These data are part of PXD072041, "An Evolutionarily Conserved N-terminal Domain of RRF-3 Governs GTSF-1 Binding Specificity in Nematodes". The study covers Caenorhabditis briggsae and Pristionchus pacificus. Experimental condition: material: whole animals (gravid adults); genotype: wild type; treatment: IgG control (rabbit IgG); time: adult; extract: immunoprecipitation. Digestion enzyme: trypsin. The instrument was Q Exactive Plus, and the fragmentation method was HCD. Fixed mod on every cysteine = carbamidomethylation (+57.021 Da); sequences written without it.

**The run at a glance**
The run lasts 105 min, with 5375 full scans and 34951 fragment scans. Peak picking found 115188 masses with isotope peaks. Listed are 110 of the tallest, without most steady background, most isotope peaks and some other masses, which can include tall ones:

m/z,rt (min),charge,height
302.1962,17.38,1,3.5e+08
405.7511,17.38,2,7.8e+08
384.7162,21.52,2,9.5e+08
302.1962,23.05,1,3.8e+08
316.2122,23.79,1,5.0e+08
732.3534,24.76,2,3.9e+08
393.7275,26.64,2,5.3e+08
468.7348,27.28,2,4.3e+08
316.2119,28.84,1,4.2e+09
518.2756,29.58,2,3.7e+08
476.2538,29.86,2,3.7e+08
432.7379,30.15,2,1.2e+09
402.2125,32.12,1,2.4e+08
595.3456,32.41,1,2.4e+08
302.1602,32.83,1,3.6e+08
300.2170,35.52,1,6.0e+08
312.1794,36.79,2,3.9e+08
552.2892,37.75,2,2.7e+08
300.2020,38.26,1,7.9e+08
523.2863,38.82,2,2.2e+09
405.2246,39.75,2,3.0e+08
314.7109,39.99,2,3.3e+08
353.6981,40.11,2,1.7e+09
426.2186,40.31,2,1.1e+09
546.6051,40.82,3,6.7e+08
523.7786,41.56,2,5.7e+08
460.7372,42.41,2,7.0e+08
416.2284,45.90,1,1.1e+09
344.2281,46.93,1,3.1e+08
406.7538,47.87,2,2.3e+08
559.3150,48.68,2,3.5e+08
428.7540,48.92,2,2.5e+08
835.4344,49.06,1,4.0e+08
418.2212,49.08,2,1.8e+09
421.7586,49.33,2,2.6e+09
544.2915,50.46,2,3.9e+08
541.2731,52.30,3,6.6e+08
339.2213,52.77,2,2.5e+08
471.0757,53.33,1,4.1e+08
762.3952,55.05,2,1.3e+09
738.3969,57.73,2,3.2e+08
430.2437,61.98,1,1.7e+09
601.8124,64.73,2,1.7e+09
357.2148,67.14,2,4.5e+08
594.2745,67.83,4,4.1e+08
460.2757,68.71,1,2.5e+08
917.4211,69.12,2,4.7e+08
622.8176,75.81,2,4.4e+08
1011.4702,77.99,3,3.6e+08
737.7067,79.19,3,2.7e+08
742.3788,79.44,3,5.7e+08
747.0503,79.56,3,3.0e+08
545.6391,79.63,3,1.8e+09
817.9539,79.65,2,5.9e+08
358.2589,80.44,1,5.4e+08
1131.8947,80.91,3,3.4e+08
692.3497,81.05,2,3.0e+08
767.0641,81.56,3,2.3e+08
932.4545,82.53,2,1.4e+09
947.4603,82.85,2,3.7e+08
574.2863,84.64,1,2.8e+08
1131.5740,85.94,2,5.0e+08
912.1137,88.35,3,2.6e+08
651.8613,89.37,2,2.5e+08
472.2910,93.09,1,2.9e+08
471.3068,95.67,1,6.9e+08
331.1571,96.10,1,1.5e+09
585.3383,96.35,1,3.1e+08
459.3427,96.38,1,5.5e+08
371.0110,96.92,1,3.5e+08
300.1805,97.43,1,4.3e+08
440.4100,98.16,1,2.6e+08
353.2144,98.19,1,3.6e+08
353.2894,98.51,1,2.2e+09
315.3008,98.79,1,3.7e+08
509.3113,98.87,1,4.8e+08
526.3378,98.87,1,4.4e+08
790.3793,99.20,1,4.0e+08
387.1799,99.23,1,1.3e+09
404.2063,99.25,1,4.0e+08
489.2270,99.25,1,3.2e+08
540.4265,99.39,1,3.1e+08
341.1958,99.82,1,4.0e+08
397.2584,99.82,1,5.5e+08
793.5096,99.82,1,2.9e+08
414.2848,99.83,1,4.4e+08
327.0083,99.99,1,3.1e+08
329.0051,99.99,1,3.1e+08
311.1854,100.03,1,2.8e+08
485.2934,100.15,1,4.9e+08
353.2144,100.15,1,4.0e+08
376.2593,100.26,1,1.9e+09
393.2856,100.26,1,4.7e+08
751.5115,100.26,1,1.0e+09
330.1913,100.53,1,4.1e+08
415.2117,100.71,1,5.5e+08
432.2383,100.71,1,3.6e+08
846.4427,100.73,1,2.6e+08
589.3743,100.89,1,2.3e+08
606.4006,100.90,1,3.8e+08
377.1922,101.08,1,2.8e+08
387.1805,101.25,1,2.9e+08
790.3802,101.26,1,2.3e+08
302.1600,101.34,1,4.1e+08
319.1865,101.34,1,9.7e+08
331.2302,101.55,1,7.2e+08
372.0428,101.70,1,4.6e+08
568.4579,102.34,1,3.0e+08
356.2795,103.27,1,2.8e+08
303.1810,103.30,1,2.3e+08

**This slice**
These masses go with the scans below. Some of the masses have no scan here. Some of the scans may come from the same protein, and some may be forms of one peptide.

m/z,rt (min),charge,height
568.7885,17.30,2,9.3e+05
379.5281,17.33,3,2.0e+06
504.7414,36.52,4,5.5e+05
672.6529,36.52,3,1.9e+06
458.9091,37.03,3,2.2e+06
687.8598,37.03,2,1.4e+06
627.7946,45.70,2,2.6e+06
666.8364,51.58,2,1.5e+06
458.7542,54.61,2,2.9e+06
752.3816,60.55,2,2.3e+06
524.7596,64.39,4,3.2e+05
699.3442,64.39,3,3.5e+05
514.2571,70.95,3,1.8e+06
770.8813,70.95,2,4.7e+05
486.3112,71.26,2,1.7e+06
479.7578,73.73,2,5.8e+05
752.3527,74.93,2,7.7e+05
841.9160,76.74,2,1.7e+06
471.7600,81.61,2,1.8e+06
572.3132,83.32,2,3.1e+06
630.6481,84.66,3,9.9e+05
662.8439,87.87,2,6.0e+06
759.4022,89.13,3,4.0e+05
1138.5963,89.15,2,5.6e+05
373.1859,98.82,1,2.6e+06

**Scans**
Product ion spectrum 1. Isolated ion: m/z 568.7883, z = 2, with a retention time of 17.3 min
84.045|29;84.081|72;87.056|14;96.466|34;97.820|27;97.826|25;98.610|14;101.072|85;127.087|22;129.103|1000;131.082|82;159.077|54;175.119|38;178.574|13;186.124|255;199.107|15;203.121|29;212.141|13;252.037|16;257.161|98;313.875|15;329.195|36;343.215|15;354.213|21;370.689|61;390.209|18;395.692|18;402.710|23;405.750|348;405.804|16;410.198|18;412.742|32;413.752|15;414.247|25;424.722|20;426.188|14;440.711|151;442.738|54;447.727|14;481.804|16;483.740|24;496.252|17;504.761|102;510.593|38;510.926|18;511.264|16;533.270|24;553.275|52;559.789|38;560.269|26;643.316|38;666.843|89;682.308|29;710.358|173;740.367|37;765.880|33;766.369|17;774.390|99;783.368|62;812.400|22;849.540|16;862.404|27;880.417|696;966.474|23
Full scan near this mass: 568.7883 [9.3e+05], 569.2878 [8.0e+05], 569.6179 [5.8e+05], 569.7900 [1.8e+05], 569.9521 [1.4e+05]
Marked peaks: {"84.045": "immonium E-H2O", "84.081": "immonium K-NH3", "101.072": "a2", "175.119": "y1", "257.161": "b3", "354.213": "b4", "390.209": "y4", "440.711": "y8 2+", "496.252": "y9-NH3 2+", "504.761": "y9 2+", "533.270": "y10 2+", "553.275": "y5", "559.789": "p-H2O 2+", "783.368": "y7", "862.404": "y8-H2O", "880.417": "y8"}
Rank 1: AGKPTEYTGGR
Conf.: 0.99
Other contenders: none in contention
From: a variant or close relative of Protein disulfide-isomerase (WBGene00277531, A0A2A6CTN6, Pristionchus pacificus)

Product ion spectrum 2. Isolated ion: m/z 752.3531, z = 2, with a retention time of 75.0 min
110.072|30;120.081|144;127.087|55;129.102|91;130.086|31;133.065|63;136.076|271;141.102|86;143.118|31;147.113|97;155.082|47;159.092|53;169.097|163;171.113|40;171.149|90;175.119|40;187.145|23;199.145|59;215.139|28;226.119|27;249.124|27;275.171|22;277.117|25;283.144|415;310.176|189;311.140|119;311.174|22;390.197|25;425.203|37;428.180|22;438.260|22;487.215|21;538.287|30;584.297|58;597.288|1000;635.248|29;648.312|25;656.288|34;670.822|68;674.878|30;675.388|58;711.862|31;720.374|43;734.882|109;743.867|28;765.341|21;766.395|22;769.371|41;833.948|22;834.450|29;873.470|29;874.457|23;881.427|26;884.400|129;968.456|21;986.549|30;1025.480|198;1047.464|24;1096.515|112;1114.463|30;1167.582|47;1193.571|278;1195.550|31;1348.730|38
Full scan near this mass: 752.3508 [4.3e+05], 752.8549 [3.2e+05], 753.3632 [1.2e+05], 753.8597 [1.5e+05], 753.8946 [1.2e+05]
Marked peaks: {"120.081": "immonium F", "129.102": "y1-H2O", "130.086": "y1-NH3", "136.076": "immonium Y", "141.102": "internal-PA-CO", "147.113": "y1", "169.097": "internal-PA", "226.119": "internal-PAG", "283.144": "a2", "310.176": "y2", "311.140": "b2", "425.203": "y3", "428.180": "internal-PAGSD", "538.287": "y4", "597.288": "y11 2+", "670.822": "y12 2+", "766.395": "y6", "881.427": "y7", "968.456": "y8", "1025.480": "y9", "1096.515": "y10", "1193.571": "y11"}
Rank 1: YFPAGSDEVIDYK
Conf.: 0.99
Other contenders: none in contention
From: Protein disulfide-isomerase (WBGene00277531, A0A2A6CTN6, Pristionchus pacificus)

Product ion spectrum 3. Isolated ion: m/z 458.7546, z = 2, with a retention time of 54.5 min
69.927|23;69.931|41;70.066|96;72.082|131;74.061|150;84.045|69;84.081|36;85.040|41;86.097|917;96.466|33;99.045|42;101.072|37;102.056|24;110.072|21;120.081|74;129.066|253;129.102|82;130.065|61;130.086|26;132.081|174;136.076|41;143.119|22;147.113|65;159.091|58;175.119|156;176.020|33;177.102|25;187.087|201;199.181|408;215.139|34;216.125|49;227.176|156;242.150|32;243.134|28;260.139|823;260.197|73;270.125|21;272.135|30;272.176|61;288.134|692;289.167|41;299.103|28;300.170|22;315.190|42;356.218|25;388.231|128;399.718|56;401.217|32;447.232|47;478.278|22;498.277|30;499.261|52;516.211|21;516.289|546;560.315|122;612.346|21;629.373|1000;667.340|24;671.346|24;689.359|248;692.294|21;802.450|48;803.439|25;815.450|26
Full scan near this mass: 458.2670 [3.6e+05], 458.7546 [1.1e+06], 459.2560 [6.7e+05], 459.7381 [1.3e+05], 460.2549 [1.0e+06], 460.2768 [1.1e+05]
Marked peaks: {"72.082": "immonium V", "74.061": "a1", "84.045": "immonium Q-NH3", "86.097": "immonium L/I", "101.072": "immonium Q", "159.091": "immonium W", "175.119": "y1", "242.150": "internal-IQ", "260.139": "a2", "270.125": "b2-H2O", "272.135": "y2-NH3", "272.176": "internal-WI-CO", "288.134": "b2", "300.170": "internal-WI", "315.190": "y5 2+", "388.231": "y3", "399.718": "y6-NH3 2+", "401.217": "b3", "498.277": "y4-H2O", "499.261": "y4-NH3", "516.289": "y4", "612.346": "y5-NH3", "629.373": "y5", "815.450": "y6"}
Rank 1: TWIQVNR
Conf.: 0.99
Other contenders: none in contention
From: Protein disulfide-isomerase (WBGene00277531, A0A2A6CTN6, Pristionchus pacificus)

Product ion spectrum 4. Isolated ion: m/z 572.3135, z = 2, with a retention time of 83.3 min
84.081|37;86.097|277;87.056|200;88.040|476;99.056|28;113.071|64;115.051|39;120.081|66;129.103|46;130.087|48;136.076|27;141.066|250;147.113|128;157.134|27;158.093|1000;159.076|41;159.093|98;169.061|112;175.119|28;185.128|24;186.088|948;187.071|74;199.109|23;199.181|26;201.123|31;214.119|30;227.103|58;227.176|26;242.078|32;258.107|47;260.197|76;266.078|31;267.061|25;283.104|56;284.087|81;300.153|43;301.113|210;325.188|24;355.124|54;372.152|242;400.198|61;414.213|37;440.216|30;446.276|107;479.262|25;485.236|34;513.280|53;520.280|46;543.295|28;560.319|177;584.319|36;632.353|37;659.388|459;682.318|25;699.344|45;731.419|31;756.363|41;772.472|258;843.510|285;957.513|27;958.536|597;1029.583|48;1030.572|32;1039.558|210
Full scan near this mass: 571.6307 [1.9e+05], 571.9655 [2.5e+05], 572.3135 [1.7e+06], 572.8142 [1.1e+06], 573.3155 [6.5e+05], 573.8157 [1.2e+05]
Marked peaks: {"84.081": "immonium K-NH3", "86.097": "immonium L/I", "87.056": "a1", "88.040": "immonium D", "129.103": "y1-H2O", "130.087": "y1-NH3", "147.113": "y1", "157.134": "internal-AI-CO", "158.093": "a2", "159.076": "internal-AD-CO", "159.093": "immonium W", "169.061": "b2-NH3", "185.128": "internal-AI", "186.088": "b2", "187.071": "internal-AD", "214.119": "internal-VN", "258.107": "internal-ADA", "260.197": "y2", "283.104": "b3-H2O", "284.087": "b3-NH3", "301.113": "b3", "355.124": "b4-NH3", "372.152": "b4", "400.198": "internal-VNW", "414.213": "internal-NWL", "446.276": "y3", "485.236": "b5", "513.280": "internal-IVNW", "543.295": "y4-NH3", "560.319": "y4", "659.388": "y5", "772.472": "y6", "843.510": "y7", "958.536": "y8", "1029.583": "y9"}
Rank 1: NADAIVNWLK
Conf.: 0.99
Other contenders: none in contention
From: Protein disulfide-isomerase (WBGene00277531, A0A2A6CTN6, Pristionchus pacificus)

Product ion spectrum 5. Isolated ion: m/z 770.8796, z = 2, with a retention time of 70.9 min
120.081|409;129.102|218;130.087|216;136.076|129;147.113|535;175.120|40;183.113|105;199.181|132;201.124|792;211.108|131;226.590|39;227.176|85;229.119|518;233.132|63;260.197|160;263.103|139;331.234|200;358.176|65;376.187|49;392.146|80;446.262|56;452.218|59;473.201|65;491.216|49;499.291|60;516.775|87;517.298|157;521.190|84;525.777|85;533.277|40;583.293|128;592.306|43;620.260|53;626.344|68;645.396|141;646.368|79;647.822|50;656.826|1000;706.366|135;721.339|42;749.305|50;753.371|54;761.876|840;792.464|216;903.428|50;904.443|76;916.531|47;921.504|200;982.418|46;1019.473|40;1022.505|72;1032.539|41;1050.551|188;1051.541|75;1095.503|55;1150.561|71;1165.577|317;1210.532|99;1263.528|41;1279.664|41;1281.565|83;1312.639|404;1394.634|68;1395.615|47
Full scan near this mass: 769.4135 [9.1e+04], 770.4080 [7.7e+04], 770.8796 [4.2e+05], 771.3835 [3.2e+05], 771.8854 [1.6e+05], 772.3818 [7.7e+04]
Marked peaks: {"120.081": "immonium F", "129.102": "y1-H2O", "130.087": "y1-NH3", "147.113": "y1", "201.124": "a2", "211.108": "b2-H2O", "229.119": "b2", "260.197": "y2", "263.103": "internal-FD", "331.234": "y3", "358.176": "b3-H2O", "376.187": "b3", "392.146": "internal-FDE", "446.262": "y4", "473.201": "b4-H2O", "491.216": "b4", "499.291": "y5-H2O", "516.775": "y9-H2O 2+", "517.298": "y5", "521.190": "internal-FDEE", "525.777": "y9 2+", "583.293": "y10 2+", "620.260": "b5", "645.396": "y6", "647.822": "y11-H2O 2+", "656.826": "y11 2+", "706.366": "y12 2+", "749.305": "b6", "761.876": "p-H2O 2+", "792.464": "y7", "921.504": "y8", "1032.539": "y9-H2O", "1050.551": "y9", "1095.503": "b9", "1165.577": "y10", "1210.532": "b10", "1281.565": "b11", "1312.639": "y11", "1394.634": "b12"}
Rank 1: EVFDEEFKADAIK
Conf.: 0.99
Other contenders: none in contention
From: Protein disulfide-isomerase (WBGene00277531, A0A2A6CTN6, Pristionchus pacificus)

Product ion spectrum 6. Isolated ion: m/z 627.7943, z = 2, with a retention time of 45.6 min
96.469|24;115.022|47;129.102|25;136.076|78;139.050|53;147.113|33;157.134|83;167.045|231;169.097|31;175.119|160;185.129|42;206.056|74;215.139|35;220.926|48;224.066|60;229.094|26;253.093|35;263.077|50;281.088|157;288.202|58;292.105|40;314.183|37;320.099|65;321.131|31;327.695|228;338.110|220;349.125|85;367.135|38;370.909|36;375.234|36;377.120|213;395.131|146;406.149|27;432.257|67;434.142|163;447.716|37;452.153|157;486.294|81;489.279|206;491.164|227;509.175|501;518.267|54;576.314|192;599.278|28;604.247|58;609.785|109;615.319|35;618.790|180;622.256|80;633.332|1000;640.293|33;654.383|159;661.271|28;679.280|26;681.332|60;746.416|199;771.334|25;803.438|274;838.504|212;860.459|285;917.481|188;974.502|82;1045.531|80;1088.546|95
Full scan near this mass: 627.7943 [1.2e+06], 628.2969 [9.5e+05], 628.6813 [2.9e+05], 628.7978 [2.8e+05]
Marked peaks: none
Rank 1: unknown

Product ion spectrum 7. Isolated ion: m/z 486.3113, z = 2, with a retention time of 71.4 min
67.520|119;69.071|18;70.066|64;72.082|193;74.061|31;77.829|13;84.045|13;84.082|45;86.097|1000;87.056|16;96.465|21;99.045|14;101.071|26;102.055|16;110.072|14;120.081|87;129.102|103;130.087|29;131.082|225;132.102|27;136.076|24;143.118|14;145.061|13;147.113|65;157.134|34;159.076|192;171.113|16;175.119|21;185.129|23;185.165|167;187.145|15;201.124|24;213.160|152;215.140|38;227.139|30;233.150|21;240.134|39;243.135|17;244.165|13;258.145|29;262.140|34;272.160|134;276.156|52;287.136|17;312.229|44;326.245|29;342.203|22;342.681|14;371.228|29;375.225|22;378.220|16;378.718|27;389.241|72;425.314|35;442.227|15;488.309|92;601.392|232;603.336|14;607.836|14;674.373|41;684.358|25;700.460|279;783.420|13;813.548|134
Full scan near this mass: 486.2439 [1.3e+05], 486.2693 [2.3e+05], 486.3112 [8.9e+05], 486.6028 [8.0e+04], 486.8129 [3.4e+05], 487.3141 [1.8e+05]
Marked peaks: {"72.082": "immonium V", "84.045": "immonium E-H2O", "84.082": "immonium K-NH3", "86.097": "immonium L/I", "102.055": "immonium E", "129.102": "y1-H2O", "130.087": "y1-NH3", "131.082": "a2", "147.113": "y1", "157.134": "internal-AI-CO", "159.076": "b2", "185.129": "internal-AI", "185.165": "internal-IV-CO", "213.160": "internal-IV", "215.140": "internal-IE-CO", "243.135": "internal-IE", "244.165": "a3", "258.145": "y2-H2O", "272.160": "b3", "276.156": "y2", "312.229": "internal-VIV", "326.245": "internal-IVI", "342.203": "internal-VIE", "371.228": "b4", "389.241": "y3", "425.314": "internal-IVIV", "488.309": "y4", "601.392": "y5", "700.460": "y6", "813.548": "y7"}
Rank 1: SAIVIVIEK
Conf.: 0.99
Other contenders: none in contention
From: Protein disulfide-isomerase (WBGene00277531, A0A2A6CTN6, Pristionchus pacificus)

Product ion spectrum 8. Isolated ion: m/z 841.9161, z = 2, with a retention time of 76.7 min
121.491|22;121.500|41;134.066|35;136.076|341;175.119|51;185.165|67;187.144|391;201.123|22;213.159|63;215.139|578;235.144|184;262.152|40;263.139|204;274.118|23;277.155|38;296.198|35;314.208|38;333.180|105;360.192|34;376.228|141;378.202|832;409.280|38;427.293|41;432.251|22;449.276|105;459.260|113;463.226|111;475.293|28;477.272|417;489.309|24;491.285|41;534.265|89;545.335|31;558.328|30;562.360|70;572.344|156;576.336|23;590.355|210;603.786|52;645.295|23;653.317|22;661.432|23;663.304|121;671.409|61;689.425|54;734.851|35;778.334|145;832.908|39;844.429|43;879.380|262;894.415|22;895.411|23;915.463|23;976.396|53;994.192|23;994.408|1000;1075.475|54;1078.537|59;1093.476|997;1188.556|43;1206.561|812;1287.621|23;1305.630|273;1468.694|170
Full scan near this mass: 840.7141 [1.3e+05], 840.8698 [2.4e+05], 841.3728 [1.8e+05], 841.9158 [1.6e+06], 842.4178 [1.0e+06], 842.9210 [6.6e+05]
Marked peaks: {"136.076": "immonium Y", "175.119": "y1", "185.165": "internal-VL-CO", "187.144": "a2", "213.159": "internal-VL", "215.139": "b2", "235.144": "internal-YV-CO", "262.152": "y2", "263.139": "internal-YV", "277.155": "internal-LY", "360.192": "b3-H2O", "378.202": "b3", "449.276": "a4", "459.260": "b4-H2O", "463.226": "y4", "475.293": "internal-YVLV", "477.272": "b4", "489.309": "internal-LYVL", "534.265": "y5", "562.360": "a5", "572.344": "b5-H2O", "590.355": "b5", "603.786": "y11 2+", "645.295": "y6-H2O", "653.317": "y12 2+", "661.432": "a6", "663.304": "y6", "671.409": "b6-H2O", "689.425": "b6", "734.851": "y13 2+", "778.334": "y7", "832.908": "p-H2O 2+", "879.380": "y8", "976.396": "y9-H2O", "994.408": "y9", "1075.475": "y10-H2O", "1093.476": "y10", "1188.556": "y11-H2O", "1206.561": "y11", "1287.621": "y12-H2O", "1305.630": "y12", "1468.694": "y13"}
Rank 1: TLYVLVDTDEASNSR
Conf.: 0.99
Other contenders: none in contention
From: Protein disulfide-isomerase (WBGene00277531, A0A2A6CTN6, Pristionchus pacificus)

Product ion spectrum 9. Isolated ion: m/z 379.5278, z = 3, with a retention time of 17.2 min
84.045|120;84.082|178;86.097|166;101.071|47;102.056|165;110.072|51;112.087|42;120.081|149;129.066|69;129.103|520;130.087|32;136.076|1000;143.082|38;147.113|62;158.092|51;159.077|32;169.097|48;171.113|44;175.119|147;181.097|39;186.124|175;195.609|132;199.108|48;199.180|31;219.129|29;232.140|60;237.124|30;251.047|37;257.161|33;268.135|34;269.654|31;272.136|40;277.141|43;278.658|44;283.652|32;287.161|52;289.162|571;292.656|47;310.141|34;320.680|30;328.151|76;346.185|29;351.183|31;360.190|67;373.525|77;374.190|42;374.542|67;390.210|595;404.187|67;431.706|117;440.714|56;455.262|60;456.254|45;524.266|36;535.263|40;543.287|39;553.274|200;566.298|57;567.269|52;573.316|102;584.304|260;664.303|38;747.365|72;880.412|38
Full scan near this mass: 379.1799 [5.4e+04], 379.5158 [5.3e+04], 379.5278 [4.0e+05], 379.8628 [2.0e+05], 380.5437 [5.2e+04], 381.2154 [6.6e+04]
The same neutral mass as scan 1, at another charge and at about the same time. Recurring here: that scan's b3, y1, y4, y5, y8 and y8 2+.
Marked peaks: {"84.045": "immonium E-H2O", "84.082": "immonium K-NH3", "101.071": "a2", "102.056": "immonium E", "112.087": "immonium R-NH3", "120.081": "b3-H2O 2+", "129.066": "b2", "136.076": "immonium Y", "158.092": "y1-NH3", "159.077": "internal-TG", "169.097": "b4-NH3 2+", "171.113": "internal-PT-CO", "175.119": "y1", "181.097": "internal-PT-H2O", "186.124": "internal-GK", "195.609": "y4 2+", "199.108": "internal-PT", "219.129": "b5-H2O 2+", "232.140": "y2", "257.161": "b3", "268.135": "y5-H2O 2+", "272.136": "y3-NH3", "277.141": "y5 2+", "283.652": "b6-H2O 2+", "289.162": "y3", "292.656": "b6 2+", "310.141": "internal-PTE-H2O", "328.151": "internal-PTE", "373.525": "p-H2O 3+", "374.190": "b7 2+", "390.210": "y4", "431.706": "y8-H2O 2+", "440.714": "y8 2+", "455.262": "b5", "524.266": "y10-H2O 2+", "535.263": "y5-H2O", "553.274": "y5", "566.298": "b6-H2O", "584.304": "b6", "664.303": "y6-H2O", "747.365": "b7", "880.412": "y8"}
Rank 1: AGKPTEYTGGR
Conf.: 0.99
Other contenders: none in contention
From: a variant or close relative of Protein disulfide-isomerase (WBGene00277531, A0A2A6CTN6, Pristionchus pacificus)

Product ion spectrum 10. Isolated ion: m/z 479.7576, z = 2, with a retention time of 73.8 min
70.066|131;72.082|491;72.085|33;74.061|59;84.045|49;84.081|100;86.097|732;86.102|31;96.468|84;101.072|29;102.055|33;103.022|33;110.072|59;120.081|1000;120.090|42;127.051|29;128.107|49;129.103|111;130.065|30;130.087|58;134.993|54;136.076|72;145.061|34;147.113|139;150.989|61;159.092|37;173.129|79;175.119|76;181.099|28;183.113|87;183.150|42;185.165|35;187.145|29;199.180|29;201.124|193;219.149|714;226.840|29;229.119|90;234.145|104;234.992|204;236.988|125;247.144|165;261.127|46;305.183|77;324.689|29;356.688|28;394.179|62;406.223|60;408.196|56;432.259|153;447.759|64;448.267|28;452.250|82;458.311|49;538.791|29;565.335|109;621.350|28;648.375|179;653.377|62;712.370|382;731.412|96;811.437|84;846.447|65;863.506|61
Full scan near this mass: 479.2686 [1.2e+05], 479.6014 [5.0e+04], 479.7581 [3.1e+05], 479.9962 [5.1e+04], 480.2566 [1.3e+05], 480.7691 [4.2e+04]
Marked peaks: {"72.082": "immonium V", "84.081": "immonium K-NH3", "86.097": "immonium L/I", "120.081": "immonium F", "129.103": "y1-H2O", "130.087": "y1-NH3", "147.113": "y1", "219.149": "a2", "234.145": "y2", "247.144": "b2", "261.127": "internal-M(+15.99)L", "305.183": "y3", "324.689": "y6-CH4SO 2+", "356.688": "y6 2+", "394.179": "b3", "406.223": "y7 2+", "408.196": "internal-M(+15.99)LF", "447.759": "p-CH4SO 2+", "452.250": "y4", "565.335": "y5", "648.375": "y6-CH4SO", "712.370": "y6", "811.437": "y7"}
Rank 1: FVM(+15.99)LFASK
Conf.: 0.99
Other contenders: none in contention
From: Protein disulfide-isomerase (WBGene00277531, A0A2A6CTN6, Pristionchus pacificus)

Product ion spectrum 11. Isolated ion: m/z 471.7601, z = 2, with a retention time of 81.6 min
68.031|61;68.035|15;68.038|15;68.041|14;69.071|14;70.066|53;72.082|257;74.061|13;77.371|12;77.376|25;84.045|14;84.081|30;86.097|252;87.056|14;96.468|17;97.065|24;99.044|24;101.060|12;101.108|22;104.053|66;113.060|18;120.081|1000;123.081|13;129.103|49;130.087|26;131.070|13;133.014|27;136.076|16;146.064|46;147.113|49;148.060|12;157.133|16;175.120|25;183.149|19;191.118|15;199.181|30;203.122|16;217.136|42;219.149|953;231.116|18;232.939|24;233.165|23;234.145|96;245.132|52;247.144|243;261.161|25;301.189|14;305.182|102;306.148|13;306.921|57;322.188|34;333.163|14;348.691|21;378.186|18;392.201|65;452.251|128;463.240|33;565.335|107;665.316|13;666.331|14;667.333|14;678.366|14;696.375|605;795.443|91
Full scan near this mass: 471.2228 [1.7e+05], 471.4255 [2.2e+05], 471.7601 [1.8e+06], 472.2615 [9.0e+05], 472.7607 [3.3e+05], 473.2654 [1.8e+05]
Against scan 10, this peptide measures about 16.00 Da lighter. Shared peaks include scan 10's b2, y1, y2, y3, y4 and y5. Moved by the same mass, divided by the ion's charge: that scan's b3 to 378.186, y6 to 696.375, y6 2+ to 348.691, y7 to 795.443.
Marked peaks: {"72.082": "immonium V", "84.081": "immonium K-NH3", "86.097": "immonium L/I", "101.108": "immonium K", "104.053": "immonium M", "120.081": "immonium F", "129.103": "y1-H2O", "130.087": "y1-NH3", "147.113": "y1", "203.122": "internal-VM-CO", "217.136": "internal-ML-CO", "219.149": "a2", "231.116": "internal-VM", "233.165": "internal-LF-CO", "234.145": "y2", "245.132": "internal-ML", "247.144": "b2", "261.161": "internal-LF", "305.182": "y3", "306.148": "internal-FAS", "348.691": "y6 2+", "378.186": "b3", "392.201": "internal-MLF", "452.251": "y4", "463.240": "internal-MLFA", "565.335": "y5", "678.366": "y6-H2O", "696.375": "y6", "795.443": "y7"}
Rank 1: FVMLFASK
Conf.: 0.99
Other contenders: none in contention
From: Protein disulfide-isomerase (WBGene00277531, A0A2A6CTN6, Pristionchus pacificus)

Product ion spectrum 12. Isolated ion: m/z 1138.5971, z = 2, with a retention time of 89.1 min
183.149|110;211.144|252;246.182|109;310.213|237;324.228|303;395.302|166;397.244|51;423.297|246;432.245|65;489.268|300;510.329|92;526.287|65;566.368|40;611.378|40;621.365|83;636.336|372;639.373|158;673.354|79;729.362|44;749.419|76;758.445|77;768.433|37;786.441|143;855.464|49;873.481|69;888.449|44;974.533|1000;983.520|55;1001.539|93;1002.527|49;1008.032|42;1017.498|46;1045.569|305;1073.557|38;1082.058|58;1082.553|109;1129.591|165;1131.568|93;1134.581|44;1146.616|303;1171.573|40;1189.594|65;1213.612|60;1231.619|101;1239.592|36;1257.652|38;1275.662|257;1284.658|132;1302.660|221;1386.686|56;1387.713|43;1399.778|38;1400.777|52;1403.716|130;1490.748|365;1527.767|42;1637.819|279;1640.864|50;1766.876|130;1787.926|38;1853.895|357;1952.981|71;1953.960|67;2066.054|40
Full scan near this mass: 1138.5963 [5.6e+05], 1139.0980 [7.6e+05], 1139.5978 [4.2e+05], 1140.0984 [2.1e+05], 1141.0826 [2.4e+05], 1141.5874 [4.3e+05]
Marked peaks: {"183.149": "a2", "211.144": "b2", "246.182": "y2", "310.213": "internal-PLV", "324.228": "b3", "395.302": "a4", "397.244": "internal-PLVS", "423.297": "b4", "432.245": "y4", "489.268": "y5", "510.329": "b5", "526.287": "internal-PLVSE", "611.378": "a6", "621.365": "b6-H2O", "636.336": "y6", "639.373": "b6", "673.354": "internal-PLVSEF", "749.419": "y7", "758.445": "a7", "768.433": "b7-H2O", "786.441": "b7", "855.464": "b8-H2O", "873.481": "b8", "974.533": "y9", "983.520": "b9-H2O", "1001.539": "b9", "1045.569": "y10", "1082.058": "y20 2+", "1082.553": "y20 2+ M+1", "1129.591": "p-H2O 2+", "1146.616": "y11", "1213.612": "b11-H2O", "1231.619": "b11", "1257.652": "y12-H2O", "1275.662": "y12", "1284.658": "b12-H2O", "1302.660": "b12", "1386.686": "y13-NH3", "1403.716": "y13", "1490.748": "y14", "1527.767": "b14", "1637.819": "y15", "1640.864": "b15", "1766.876": "y16", "1787.926": "b16", "1853.895": "y17", "1952.981": "y18", "2066.054": "y19"}
Rank 1: LPLVSEFSQETAPQIFGGEVK
Conf.: 0.99
Other contenders: none in contention
From: Protein disulfide-isomerase (WBGene00277531, A0A2A6CTN6, Pristionchus pacificus)

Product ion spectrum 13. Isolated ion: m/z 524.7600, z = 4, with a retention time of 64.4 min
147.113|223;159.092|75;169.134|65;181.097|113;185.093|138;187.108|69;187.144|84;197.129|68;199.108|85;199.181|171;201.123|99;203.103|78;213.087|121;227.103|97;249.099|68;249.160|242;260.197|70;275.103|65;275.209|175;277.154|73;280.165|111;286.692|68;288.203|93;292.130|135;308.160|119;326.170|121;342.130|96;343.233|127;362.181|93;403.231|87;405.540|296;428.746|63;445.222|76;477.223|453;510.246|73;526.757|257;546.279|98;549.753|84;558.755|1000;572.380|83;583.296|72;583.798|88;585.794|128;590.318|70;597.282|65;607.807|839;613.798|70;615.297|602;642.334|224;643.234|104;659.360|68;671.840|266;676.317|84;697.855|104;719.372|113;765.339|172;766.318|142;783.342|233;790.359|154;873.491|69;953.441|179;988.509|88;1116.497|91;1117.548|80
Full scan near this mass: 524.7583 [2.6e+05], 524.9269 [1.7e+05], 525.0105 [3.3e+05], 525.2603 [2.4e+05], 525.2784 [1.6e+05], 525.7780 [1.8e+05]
Marked peaks: {"147.113": "y1", "159.092": "immonium W", "249.099": "b2-NH3", "286.692": "y5 2+", "308.160": "internal-VPE-H2O", "326.170": "internal-VPE", "342.130": "internal-PED", "343.233": "y3", "362.181": "b3-NH3", "405.540": "y10 3+", "510.246": "b4", "572.380": "y5", "597.282": "b5", "607.807": "y10 2+", "643.234": "internal-PEDWD", "765.339": "b7-H2O", "766.318": "b7-NH3", "783.342": "b7", "873.491": "y7", "988.509": "y8", "1117.548": "y9"}
Rank 1: QHLMSADVPEDWDTKPVK
Conf.: 0.99
Other contenders: none in contention
From: Protein disulfide-isomerase (WBGene00277531, A0A2A6CTN6, Pristionchus pacificus)

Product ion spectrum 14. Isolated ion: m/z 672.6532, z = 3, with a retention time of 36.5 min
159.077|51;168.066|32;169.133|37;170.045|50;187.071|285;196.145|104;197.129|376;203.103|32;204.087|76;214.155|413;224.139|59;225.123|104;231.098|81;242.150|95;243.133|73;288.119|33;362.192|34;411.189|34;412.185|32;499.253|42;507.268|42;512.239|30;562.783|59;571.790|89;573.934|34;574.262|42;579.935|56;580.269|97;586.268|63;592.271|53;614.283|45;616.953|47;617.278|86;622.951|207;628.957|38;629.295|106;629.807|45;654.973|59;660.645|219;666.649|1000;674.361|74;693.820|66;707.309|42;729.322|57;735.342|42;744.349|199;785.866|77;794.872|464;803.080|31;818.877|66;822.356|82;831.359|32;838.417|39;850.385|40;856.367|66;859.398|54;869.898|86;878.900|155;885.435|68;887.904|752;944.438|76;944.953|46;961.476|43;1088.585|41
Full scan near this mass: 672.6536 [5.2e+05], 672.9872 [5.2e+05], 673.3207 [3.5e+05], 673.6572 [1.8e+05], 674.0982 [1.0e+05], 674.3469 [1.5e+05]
Marked peaks: {"159.077": "internal-GE-CO", "187.071": "internal-GE", "203.103": "internal-TT", "214.155": "a2", "224.139": "b2-H2O", "225.123": "b2-NH3", "231.098": "internal-ET", "242.150": "b2", "243.133": "y2-H2O", "288.119": "internal-GET", "362.192": "y3", "411.189": "b4-NH3", "499.253": "y4", "507.268": "y8 2+", "512.239": "b5-NH3", "562.783": "y9-H2O 2+", "571.790": "y9 2+", "592.271": "y15 3+", "629.295": "y10 2+", "666.649": "p-H2O 3+", "693.820": "y11 2+", "735.342": "y12-H2O 2+", "744.349": "y12 2+", "785.866": "y13-H2O 2+", "794.872": "y13 2+", "818.877": "b14-H2O 2+", "850.385": "y14-H2O 2+", "856.367": "b8-H2O", "859.398": "y14 2+", "869.898": "b15-NH3 2+", "878.900": "y15-H2O 2+", "885.435": "y7", "887.904": "y15 2+", "944.438": "y16 2+"}
Rank 1: QIGETTEDEKKEEHTEL
Conf.: 0.99
Other contenders: none in contention
From: Protein disulfide-isomerase (WBGene00277531, A0A2A6CTN6, Pristionchus pacificus)

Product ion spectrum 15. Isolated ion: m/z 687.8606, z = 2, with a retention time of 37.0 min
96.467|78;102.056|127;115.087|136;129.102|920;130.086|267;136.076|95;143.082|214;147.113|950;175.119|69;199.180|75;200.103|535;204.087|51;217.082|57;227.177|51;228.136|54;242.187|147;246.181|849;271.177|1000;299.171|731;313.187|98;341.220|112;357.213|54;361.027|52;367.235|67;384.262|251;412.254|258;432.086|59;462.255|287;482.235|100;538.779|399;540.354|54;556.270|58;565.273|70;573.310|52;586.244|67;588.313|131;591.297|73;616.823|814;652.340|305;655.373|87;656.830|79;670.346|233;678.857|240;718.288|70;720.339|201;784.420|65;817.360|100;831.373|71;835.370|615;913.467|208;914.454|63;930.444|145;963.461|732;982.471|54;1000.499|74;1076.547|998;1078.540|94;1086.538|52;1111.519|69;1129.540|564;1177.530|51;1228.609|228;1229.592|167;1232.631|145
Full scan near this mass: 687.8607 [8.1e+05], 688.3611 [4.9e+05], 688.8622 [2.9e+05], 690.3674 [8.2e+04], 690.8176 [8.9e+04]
Marked peaks: {"102.056": "immonium E", "115.087": "a2", "129.102": "y1-H2O", "130.086": "y1-NH3", "143.082": "b2", "147.113": "y1", "200.103": "b3", "217.082": "internal-ES", "228.136": "internal-AGV", "242.187": "internal-LK", "246.181": "y2", "271.177": "a4", "299.171": "b4", "341.220": "internal-AGVL", "357.213": "y3-H2O", "384.262": "a5", "412.254": "b5", "462.255": "y4", "482.235": "y8 2+", "538.779": "y9 2+", "540.354": "b6", "556.270": "b11-H2O 2+", "565.273": "b11 2+", "588.313": "y10 2+", "591.297": "y5", "616.823": "y11 2+", "652.340": "y12 2+", "655.373": "b7", "678.857": "p-H2O 2+", "720.339": "y6", "784.420": "b8", "817.360": "y7-H2O", "835.370": "y7", "913.467": "b9", "963.461": "y8", "1000.499": "b10", "1076.547": "y9", "1111.519": "b11-H2O", "1129.540": "b11", "1228.609": "b12", "1232.631": "y11"}
Rank 1: AAGVLKDEESEVK
Conf.: 0.99
Other contenders: none in contention
From: Protein disulfide-isomerase (WBGene00277531, A0A2A6CTN6, Pristionchus pacificus)

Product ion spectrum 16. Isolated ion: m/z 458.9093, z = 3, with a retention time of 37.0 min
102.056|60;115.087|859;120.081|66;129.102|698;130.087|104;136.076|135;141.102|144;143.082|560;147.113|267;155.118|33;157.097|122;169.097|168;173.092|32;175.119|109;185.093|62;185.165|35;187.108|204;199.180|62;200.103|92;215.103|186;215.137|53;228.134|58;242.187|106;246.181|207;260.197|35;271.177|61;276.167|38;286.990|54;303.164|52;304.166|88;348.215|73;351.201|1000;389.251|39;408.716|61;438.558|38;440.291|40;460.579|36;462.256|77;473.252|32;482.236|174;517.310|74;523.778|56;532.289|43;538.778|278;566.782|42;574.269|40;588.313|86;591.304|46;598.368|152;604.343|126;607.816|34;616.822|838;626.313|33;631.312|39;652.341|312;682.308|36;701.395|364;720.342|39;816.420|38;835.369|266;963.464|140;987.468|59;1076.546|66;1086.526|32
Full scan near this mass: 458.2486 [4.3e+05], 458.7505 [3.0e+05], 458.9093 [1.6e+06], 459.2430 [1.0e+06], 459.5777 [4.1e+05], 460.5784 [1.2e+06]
Same neutral mass as scan 15, at another charge and at about the same time. Recurring here: scan 15's y7, y8, y8 2+, y9, y9 2+, y10 2+, y11 2+ and y12 2+.
Marked peaks: {"102.056": "immonium E", "115.087": "a2", "129.102": "y1-H2O", "130.087": "y1-NH3", "143.082": "b2", "147.113": "y1", "157.097": "internal-GV", "200.103": "b3", "228.134": "internal-AGV", "242.187": "internal-LK", "246.181": "y2", "462.256": "y4", "482.236": "y8 2+", "538.778": "y9 2+", "574.269": "y5-NH3", "588.313": "y10 2+", "591.304": "y5", "607.816": "y11-H2O 2+", "616.822": "y11 2+", "652.341": "y12 2+", "720.342": "y6", "835.369": "y7", "963.464": "y8", "1076.546": "y9"}
Rank 1: AAGVLKDEESEVK
Conf.: 0.99
Other contenders: none in contention
From: Protein disulfide-isomerase (WBGene00277531, A0A2A6CTN6, Pristionchus pacificus)
Probable co-eluting peptide: VDPSQITR (2+, m/z 458.25): y1 175.119, b2 215.103, y2 276.167, y3 389.251, y4 517.310, y5 604.343, y6 701.395, y7 816.420

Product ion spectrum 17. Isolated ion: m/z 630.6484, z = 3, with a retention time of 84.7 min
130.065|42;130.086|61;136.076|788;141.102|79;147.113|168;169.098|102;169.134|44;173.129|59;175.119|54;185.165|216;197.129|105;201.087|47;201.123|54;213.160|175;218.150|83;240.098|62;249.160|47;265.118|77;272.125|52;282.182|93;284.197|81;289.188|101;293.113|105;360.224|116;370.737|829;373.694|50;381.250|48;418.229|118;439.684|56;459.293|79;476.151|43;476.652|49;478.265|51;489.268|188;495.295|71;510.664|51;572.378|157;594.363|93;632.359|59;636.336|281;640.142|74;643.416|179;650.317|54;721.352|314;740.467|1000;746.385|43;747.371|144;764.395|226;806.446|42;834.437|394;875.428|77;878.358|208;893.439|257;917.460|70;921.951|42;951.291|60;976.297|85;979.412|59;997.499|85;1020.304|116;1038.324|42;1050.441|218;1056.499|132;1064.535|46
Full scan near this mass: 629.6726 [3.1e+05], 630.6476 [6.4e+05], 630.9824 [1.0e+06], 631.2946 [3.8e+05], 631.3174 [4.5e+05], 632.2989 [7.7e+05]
Marked peaks: {"130.086": "y1-NH3", "136.076": "immonium Y", "147.113": "y1", "201.087": "internal-AE", "201.123": "y2-NH3", "218.150": "y2", "265.118": "internal-YE-CO", "272.125": "internal-AEA", "289.188": "y3", "293.113": "internal-YE", "373.694": "y7-H2O 2+", "418.229": "y4", "489.268": "y5", "636.336": "y6", "650.317": "b6", "721.352": "b7", "746.385": "y7-H2O", "747.371": "y7-NH3", "764.395": "y7", "806.446": "a8", "834.437": "b8", "875.428": "y8-H2O", "893.439": "y8", "997.499": "b9", "1056.499": "y9"}
Rank 1: TSDKFAALYEQFAEAAK
Conf.: 0.99
Other contenders: none in contention
From: Protein disulfide-isomerase (WBGene00277531, A0A2A6CTN6, Pristionchus pacificus)

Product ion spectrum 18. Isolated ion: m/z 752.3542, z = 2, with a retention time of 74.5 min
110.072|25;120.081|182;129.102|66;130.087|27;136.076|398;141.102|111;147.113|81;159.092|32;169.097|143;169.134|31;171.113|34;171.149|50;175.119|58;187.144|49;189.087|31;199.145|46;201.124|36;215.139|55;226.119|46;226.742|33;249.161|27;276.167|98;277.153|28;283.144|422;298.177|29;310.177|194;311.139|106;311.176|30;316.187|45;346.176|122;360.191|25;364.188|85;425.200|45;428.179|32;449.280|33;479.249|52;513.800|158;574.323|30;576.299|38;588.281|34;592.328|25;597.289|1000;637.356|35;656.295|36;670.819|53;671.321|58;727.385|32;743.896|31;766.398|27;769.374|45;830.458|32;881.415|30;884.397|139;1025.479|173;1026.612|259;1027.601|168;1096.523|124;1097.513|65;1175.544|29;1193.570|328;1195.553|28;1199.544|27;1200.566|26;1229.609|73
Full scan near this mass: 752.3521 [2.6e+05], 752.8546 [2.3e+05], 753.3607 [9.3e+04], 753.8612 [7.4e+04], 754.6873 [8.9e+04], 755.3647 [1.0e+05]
The same precursor as scan 2 and at about the same time. Shared peaks include scan 2's y2, y3, y6, y9, y10, y11, y11 2+ and y12 2+.
Marked peaks: {"120.081": "immonium F", "129.102": "y1-H2O", "130.087": "y1-NH3", "136.076": "immonium Y", "141.102": "internal-PA-CO", "147.113": "y1", "169.097": "internal-PA", "226.119": "internal-PAG", "283.144": "a2", "310.177": "y2", "311.139": "b2", "425.200": "y3", "428.179": "internal-PAGSD", "588.281": "y11-H2O 2+", "597.289": "y11 2+", "637.356": "y5", "670.819": "y12 2+", "671.321": "y12 2+ M+1", "766.398": "y6", "1025.479": "y9", "1096.523": "y10", "1193.570": "y11"}
Rank 1: YFPAGSDEVIDYK
Conf.: 0.99
Other contenders: none in contention
From: Protein disulfide-isomerase (WBGene00277531, A0A2A6CTN6, Pristionchus pacificus)

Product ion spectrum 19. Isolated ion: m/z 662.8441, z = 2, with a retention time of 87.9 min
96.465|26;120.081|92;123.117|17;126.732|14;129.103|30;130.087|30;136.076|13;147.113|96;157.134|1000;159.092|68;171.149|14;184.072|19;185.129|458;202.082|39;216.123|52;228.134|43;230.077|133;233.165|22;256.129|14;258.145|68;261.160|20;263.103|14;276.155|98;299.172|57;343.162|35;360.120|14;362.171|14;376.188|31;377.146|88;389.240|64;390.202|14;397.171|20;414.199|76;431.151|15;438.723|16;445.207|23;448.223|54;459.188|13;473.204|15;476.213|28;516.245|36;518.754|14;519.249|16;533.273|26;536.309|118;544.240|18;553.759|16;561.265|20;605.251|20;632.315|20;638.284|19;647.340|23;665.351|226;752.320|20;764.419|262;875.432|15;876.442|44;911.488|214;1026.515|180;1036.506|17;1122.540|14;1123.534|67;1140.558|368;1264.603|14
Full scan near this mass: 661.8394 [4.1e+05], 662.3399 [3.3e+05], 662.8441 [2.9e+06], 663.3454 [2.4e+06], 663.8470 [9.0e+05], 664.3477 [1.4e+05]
Marked peaks: {"120.081": "immonium F", "129.103": "y1-H2O", "130.087": "y1-NH3", "147.113": "y1", "157.134": "a2", "185.129": "b2", "202.082": "internal-ND-CO", "228.134": "internal-LN", "230.077": "internal-ND", "233.165": "internal-FI-CO", "258.145": "y2-H2O", "261.160": "internal-FI", "263.103": "internal-DF", "276.155": "y2", "299.172": "b3", "343.162": "internal-LND", "362.171": "internal-DFV", "376.188": "internal-FVE", "377.146": "internal-NDF", "389.240": "y3", "390.202": "internal-EFI", "397.171": "b4-NH3", "414.199": "b4", "476.213": "internal-NDFV", "519.249": "internal-EFIE", "533.273": "a5", "536.309": "y4", "544.240": "b5-NH3", "561.265": "b5", "647.340": "y5-H2O", "665.351": "y5", "764.419": "y6", "911.488": "y7", "1026.515": "y8", "1122.540": "y9-H2O", "1123.534": "y9-NH3", "1140.558": "y9"}
Rank 1: ALNDFVEFIEK
Conf.: 0.99
Other contenders: none in contention
From: Protein disulfide-isomerase (WBGene00277531, A0A2A6CTN6, Pristionchus pacificus)

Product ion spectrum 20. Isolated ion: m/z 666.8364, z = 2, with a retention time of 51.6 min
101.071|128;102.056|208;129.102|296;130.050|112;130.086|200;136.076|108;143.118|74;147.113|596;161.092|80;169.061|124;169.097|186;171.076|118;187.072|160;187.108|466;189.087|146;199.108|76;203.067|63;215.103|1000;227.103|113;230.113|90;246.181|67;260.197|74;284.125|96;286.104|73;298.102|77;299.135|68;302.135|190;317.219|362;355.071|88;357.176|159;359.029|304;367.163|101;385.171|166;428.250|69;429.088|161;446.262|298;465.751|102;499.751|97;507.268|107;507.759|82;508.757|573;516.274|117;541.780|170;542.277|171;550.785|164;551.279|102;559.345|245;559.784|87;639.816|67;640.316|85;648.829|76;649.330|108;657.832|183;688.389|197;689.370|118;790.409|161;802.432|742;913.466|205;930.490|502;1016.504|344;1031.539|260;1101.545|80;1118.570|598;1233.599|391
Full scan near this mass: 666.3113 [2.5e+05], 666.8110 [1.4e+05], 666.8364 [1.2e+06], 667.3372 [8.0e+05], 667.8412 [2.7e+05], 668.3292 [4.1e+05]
Marked peaks: {"101.071": "immonium Q", "102.056": "immonium E", "129.102": "y1-H2O", "130.086": "y1-NH3", "147.113": "y1", "161.092": "internal-ST-CO", "169.061": "internal-EG-H2O", "171.076": "internal-ST-H2O", "187.072": "internal-EG", "187.108": "a2", "189.087": "internal-ST", "203.067": "internal-DS", "215.103": "b2", "230.113": "internal-TQ", "260.197": "y2", "284.125": "b3-H2O", "302.135": "b3", "317.219": "y3", "357.176": "internal-NEI", "385.171": "b4-H2O", "428.250": "y4-H2O", "446.262": "y4", "465.751": "y8 2+", "507.268": "y9-H2O 2+", "507.759": "y9-NH3 2+", "516.274": "y9 2+", "550.785": "y10-H2O 2+", "551.279": "y10-NH3 2+", "559.345": "y5", "559.784": "y10 2+", "657.832": "p-H2O 2+", "688.389": "y6", "802.432": "y7", "913.466": "y8-NH3", "930.490": "y8", "1031.539": "y9", "1101.545": "y10-NH3", "1118.570": "y10", "1233.599": "y11"}
Rank 1: VDSTQNEIEGLK
Conf.: 0.99
Other contenders: none in contention
From: Protein disulfide-isomerase (WBGene00277531, A0A2A6CTN6, Pristionchus pacificus)

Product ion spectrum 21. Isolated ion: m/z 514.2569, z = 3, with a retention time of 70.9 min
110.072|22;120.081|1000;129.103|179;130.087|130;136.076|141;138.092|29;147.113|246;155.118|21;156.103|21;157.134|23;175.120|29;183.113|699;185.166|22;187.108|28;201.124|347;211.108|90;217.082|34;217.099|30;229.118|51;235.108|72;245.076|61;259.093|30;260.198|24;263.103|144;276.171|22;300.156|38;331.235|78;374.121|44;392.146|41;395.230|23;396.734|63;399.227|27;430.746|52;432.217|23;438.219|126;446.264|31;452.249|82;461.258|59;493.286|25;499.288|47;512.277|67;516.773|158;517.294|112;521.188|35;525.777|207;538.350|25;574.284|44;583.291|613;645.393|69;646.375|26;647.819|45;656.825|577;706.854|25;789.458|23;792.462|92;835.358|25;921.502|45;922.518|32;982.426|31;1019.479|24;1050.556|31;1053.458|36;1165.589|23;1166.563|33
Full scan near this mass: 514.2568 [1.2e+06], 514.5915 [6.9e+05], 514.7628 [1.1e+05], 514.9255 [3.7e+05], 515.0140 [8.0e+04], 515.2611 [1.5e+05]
Same neutral mass as scan 5, at another charge and at about the same time. The peaks in common include scan 5's y5, y6, y7, y8, y9, y9 2+, y10 2+ and y11 2+.
Marked peaks: {"120.081": "immonium F", "129.103": "y1-H2O", "130.087": "y1-NH3", "147.113": "y1", "201.124": "a2", "211.108": "b2-H2O", "217.082": "internal-DE-CO", "229.118": "b2", "235.108": "internal-FD-CO", "245.076": "internal-DE", "259.093": "internal-EE", "260.198": "y2", "263.103": "internal-FD", "276.171": "internal-FK", "300.156": "internal-DAI", "331.235": "y3", "374.121": "internal-DEE", "392.146": "internal-FDE", "396.734": "y7 2+", "438.219": "y11 3+", "446.264": "y4", "452.249": "y8-H2O 2+", "461.258": "y8 2+", "499.288": "y5-H2O", "516.773": "y9-H2O 2+", "517.294": "y5", "521.188": "internal-FDEE", "525.777": "y9 2+", "574.284": "y10-H2O 2+", "583.291": "y10 2+", "645.393": "y6", "647.819": "y11-H2O 2+", "656.825": "y11 2+", "792.462": "y7", "921.502": "y8", "1050.556": "y9"}
Rank 1: EVFDEEFKADAIK
Conf.: 0.99
Other contenders: none in contention
From: Protein disulfide-isomerase (WBGene00277531, A0A2A6CTN6, Pristionchus pacificus)

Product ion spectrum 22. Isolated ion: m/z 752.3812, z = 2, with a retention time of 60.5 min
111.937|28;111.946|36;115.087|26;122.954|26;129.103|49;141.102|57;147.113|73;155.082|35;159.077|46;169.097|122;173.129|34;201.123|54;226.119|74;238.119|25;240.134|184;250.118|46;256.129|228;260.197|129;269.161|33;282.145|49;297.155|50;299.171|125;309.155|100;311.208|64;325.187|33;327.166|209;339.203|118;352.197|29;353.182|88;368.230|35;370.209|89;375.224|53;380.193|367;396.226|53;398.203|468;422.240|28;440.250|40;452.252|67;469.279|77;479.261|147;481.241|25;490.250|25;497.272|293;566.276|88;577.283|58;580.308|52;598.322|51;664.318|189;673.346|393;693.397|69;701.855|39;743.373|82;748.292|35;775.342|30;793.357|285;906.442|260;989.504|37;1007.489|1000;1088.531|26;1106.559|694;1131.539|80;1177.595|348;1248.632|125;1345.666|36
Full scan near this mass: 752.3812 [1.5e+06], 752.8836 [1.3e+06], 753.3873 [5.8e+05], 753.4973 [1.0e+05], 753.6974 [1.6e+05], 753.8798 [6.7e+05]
Marked peaks: {"129.103": "y1-H2O", "141.102": "internal-PA-CO", "147.113": "y1", "155.082": "internal-GP", "159.077": "b2", "169.097": "internal-PA", "173.129": "internal-VT-CO", "201.123": "internal-VT", "226.119": "internal-GPA", "238.119": "b3-H2O", "240.134": "internal-PAA", "256.129": "b3", "260.197": "y2", "297.155": "internal-GPAA", "299.171": "a4", "309.155": "b4-H2O", "327.166": "b4", "339.203": "internal-PAAV", "370.209": "a5", "375.224": "y3", "380.193": "b5-H2O", "398.203": "b5", "440.250": "internal-PAAVT", "469.279": "a6", "479.261": "b6-H2O", "490.250": "y4", "497.272": "b6", "577.283": "y5", "580.308": "b7-H2O", "598.322": "b7", "664.318": "y6", "673.346": "y13 2+", "693.397": "b8-H2O", "701.855": "y14 2+", "743.373": "p-H2O 2+", "775.342": "y7-H2O", "793.357": "y7", "906.442": "y8", "1007.489": "y9", "1106.559": "y10", "1177.595": "y11", "1248.632": "y12"}
Rank 1: TGPAAVTIESSDDLK
Conf.: 0.99
Other contenders: none in contention
From: Protein disulfide-isomerase (WBGene00277531, A0A2A6CTN6, Pristionchus pacificus)

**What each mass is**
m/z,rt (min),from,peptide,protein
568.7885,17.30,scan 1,AGKPTEYTGGR,a variant or close relative of Protein disulfide-isomerase (A0A2A6CTN6)
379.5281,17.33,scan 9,AGKPTEYTGGR,a variant or close relative of Protein disulfide-isomerase (A0A2A6CTN6)
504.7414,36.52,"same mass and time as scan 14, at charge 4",QIGETTEDEKKEEHTEL,Protein disulfide-isomerase (A0A2A6CTN6)
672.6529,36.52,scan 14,QIGETTEDEKKEEHTEL,Protein disulfide-isomerase (A0A2A6CTN6)
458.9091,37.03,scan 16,AAGVLKDEESEVK,Protein disulfide-isomerase (A0A2A6CTN6)
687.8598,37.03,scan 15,AAGVLKDEESEVK,Protein disulfide-isomerase (A0A2A6CTN6)
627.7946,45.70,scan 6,unlabelled,-
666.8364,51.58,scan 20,VDSTQNEIEGLK,Protein disulfide-isomerase (A0A2A6CTN6)
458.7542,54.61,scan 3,TWIQVNR,Protein disulfide-isomerase (A0A2A6CTN6)
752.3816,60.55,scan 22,TGPAAVTIESSDDLK,Protein disulfide-isomerase (A0A2A6CTN6)
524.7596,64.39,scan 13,QHLMSADVPEDWDTKPVK,Protein disulfide-isomerase (A0A2A6CTN6)
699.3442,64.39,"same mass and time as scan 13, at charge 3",QHLMSADVPEDWDTKPVK,Protein disulfide-isomerase (A0A2A6CTN6)
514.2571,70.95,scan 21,EVFDEEFKADAIK,Protein disulfide-isomerase (A0A2A6CTN6)
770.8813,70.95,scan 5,EVFDEEFKADAIK,Protein disulfide-isomerase (A0A2A6CTN6)
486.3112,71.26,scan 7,SAIVIVIEK,Protein disulfide-isomerase (A0A2A6CTN6)
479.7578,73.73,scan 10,FVM(+15.99)LFASK,Protein disulfide-isomerase (A0A2A6CTN6)
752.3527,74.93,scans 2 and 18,YFPAGSDEVIDYK,Protein disulfide-isomerase (A0A2A6CTN6)
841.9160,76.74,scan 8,TLYVLVDTDEASNSR,Protein disulfide-isomerase (A0A2A6CTN6)
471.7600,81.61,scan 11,FVMLFASK,Protein disulfide-isomerase (A0A2A6CTN6)
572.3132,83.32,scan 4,NADAIVNWLK,Protein disulfide-isomerase (A0A2A6CTN6)
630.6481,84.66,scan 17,TSDKFAALYEQFAEAAK,Protein disulfide-isomerase (A0A2A6CTN6)
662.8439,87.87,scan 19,ALNDFVEFIEK,Protein disulfide-isomerase (A0A2A6CTN6)
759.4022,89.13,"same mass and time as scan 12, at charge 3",LPLVSEFSQETAPQIFGGEVK,Protein disulfide-isomerase (A0A2A6CTN6)
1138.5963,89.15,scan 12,LPLVSEFSQETAPQIFGGEVK,Protein disulfide-isomerase (A0A2A6CTN6)
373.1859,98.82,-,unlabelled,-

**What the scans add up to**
- Scans 1, 2, 3, 4, 5, 7, 8, 9, 10, 11, 12, 13, 14, 15, 16, 17, 18, 19, 20, 21 and 22: 16 peptides of Protein disulfide-isomerase (WBGene00277531, A0A2A6CTN6, Pristionchus pacificus) or of its close relatives.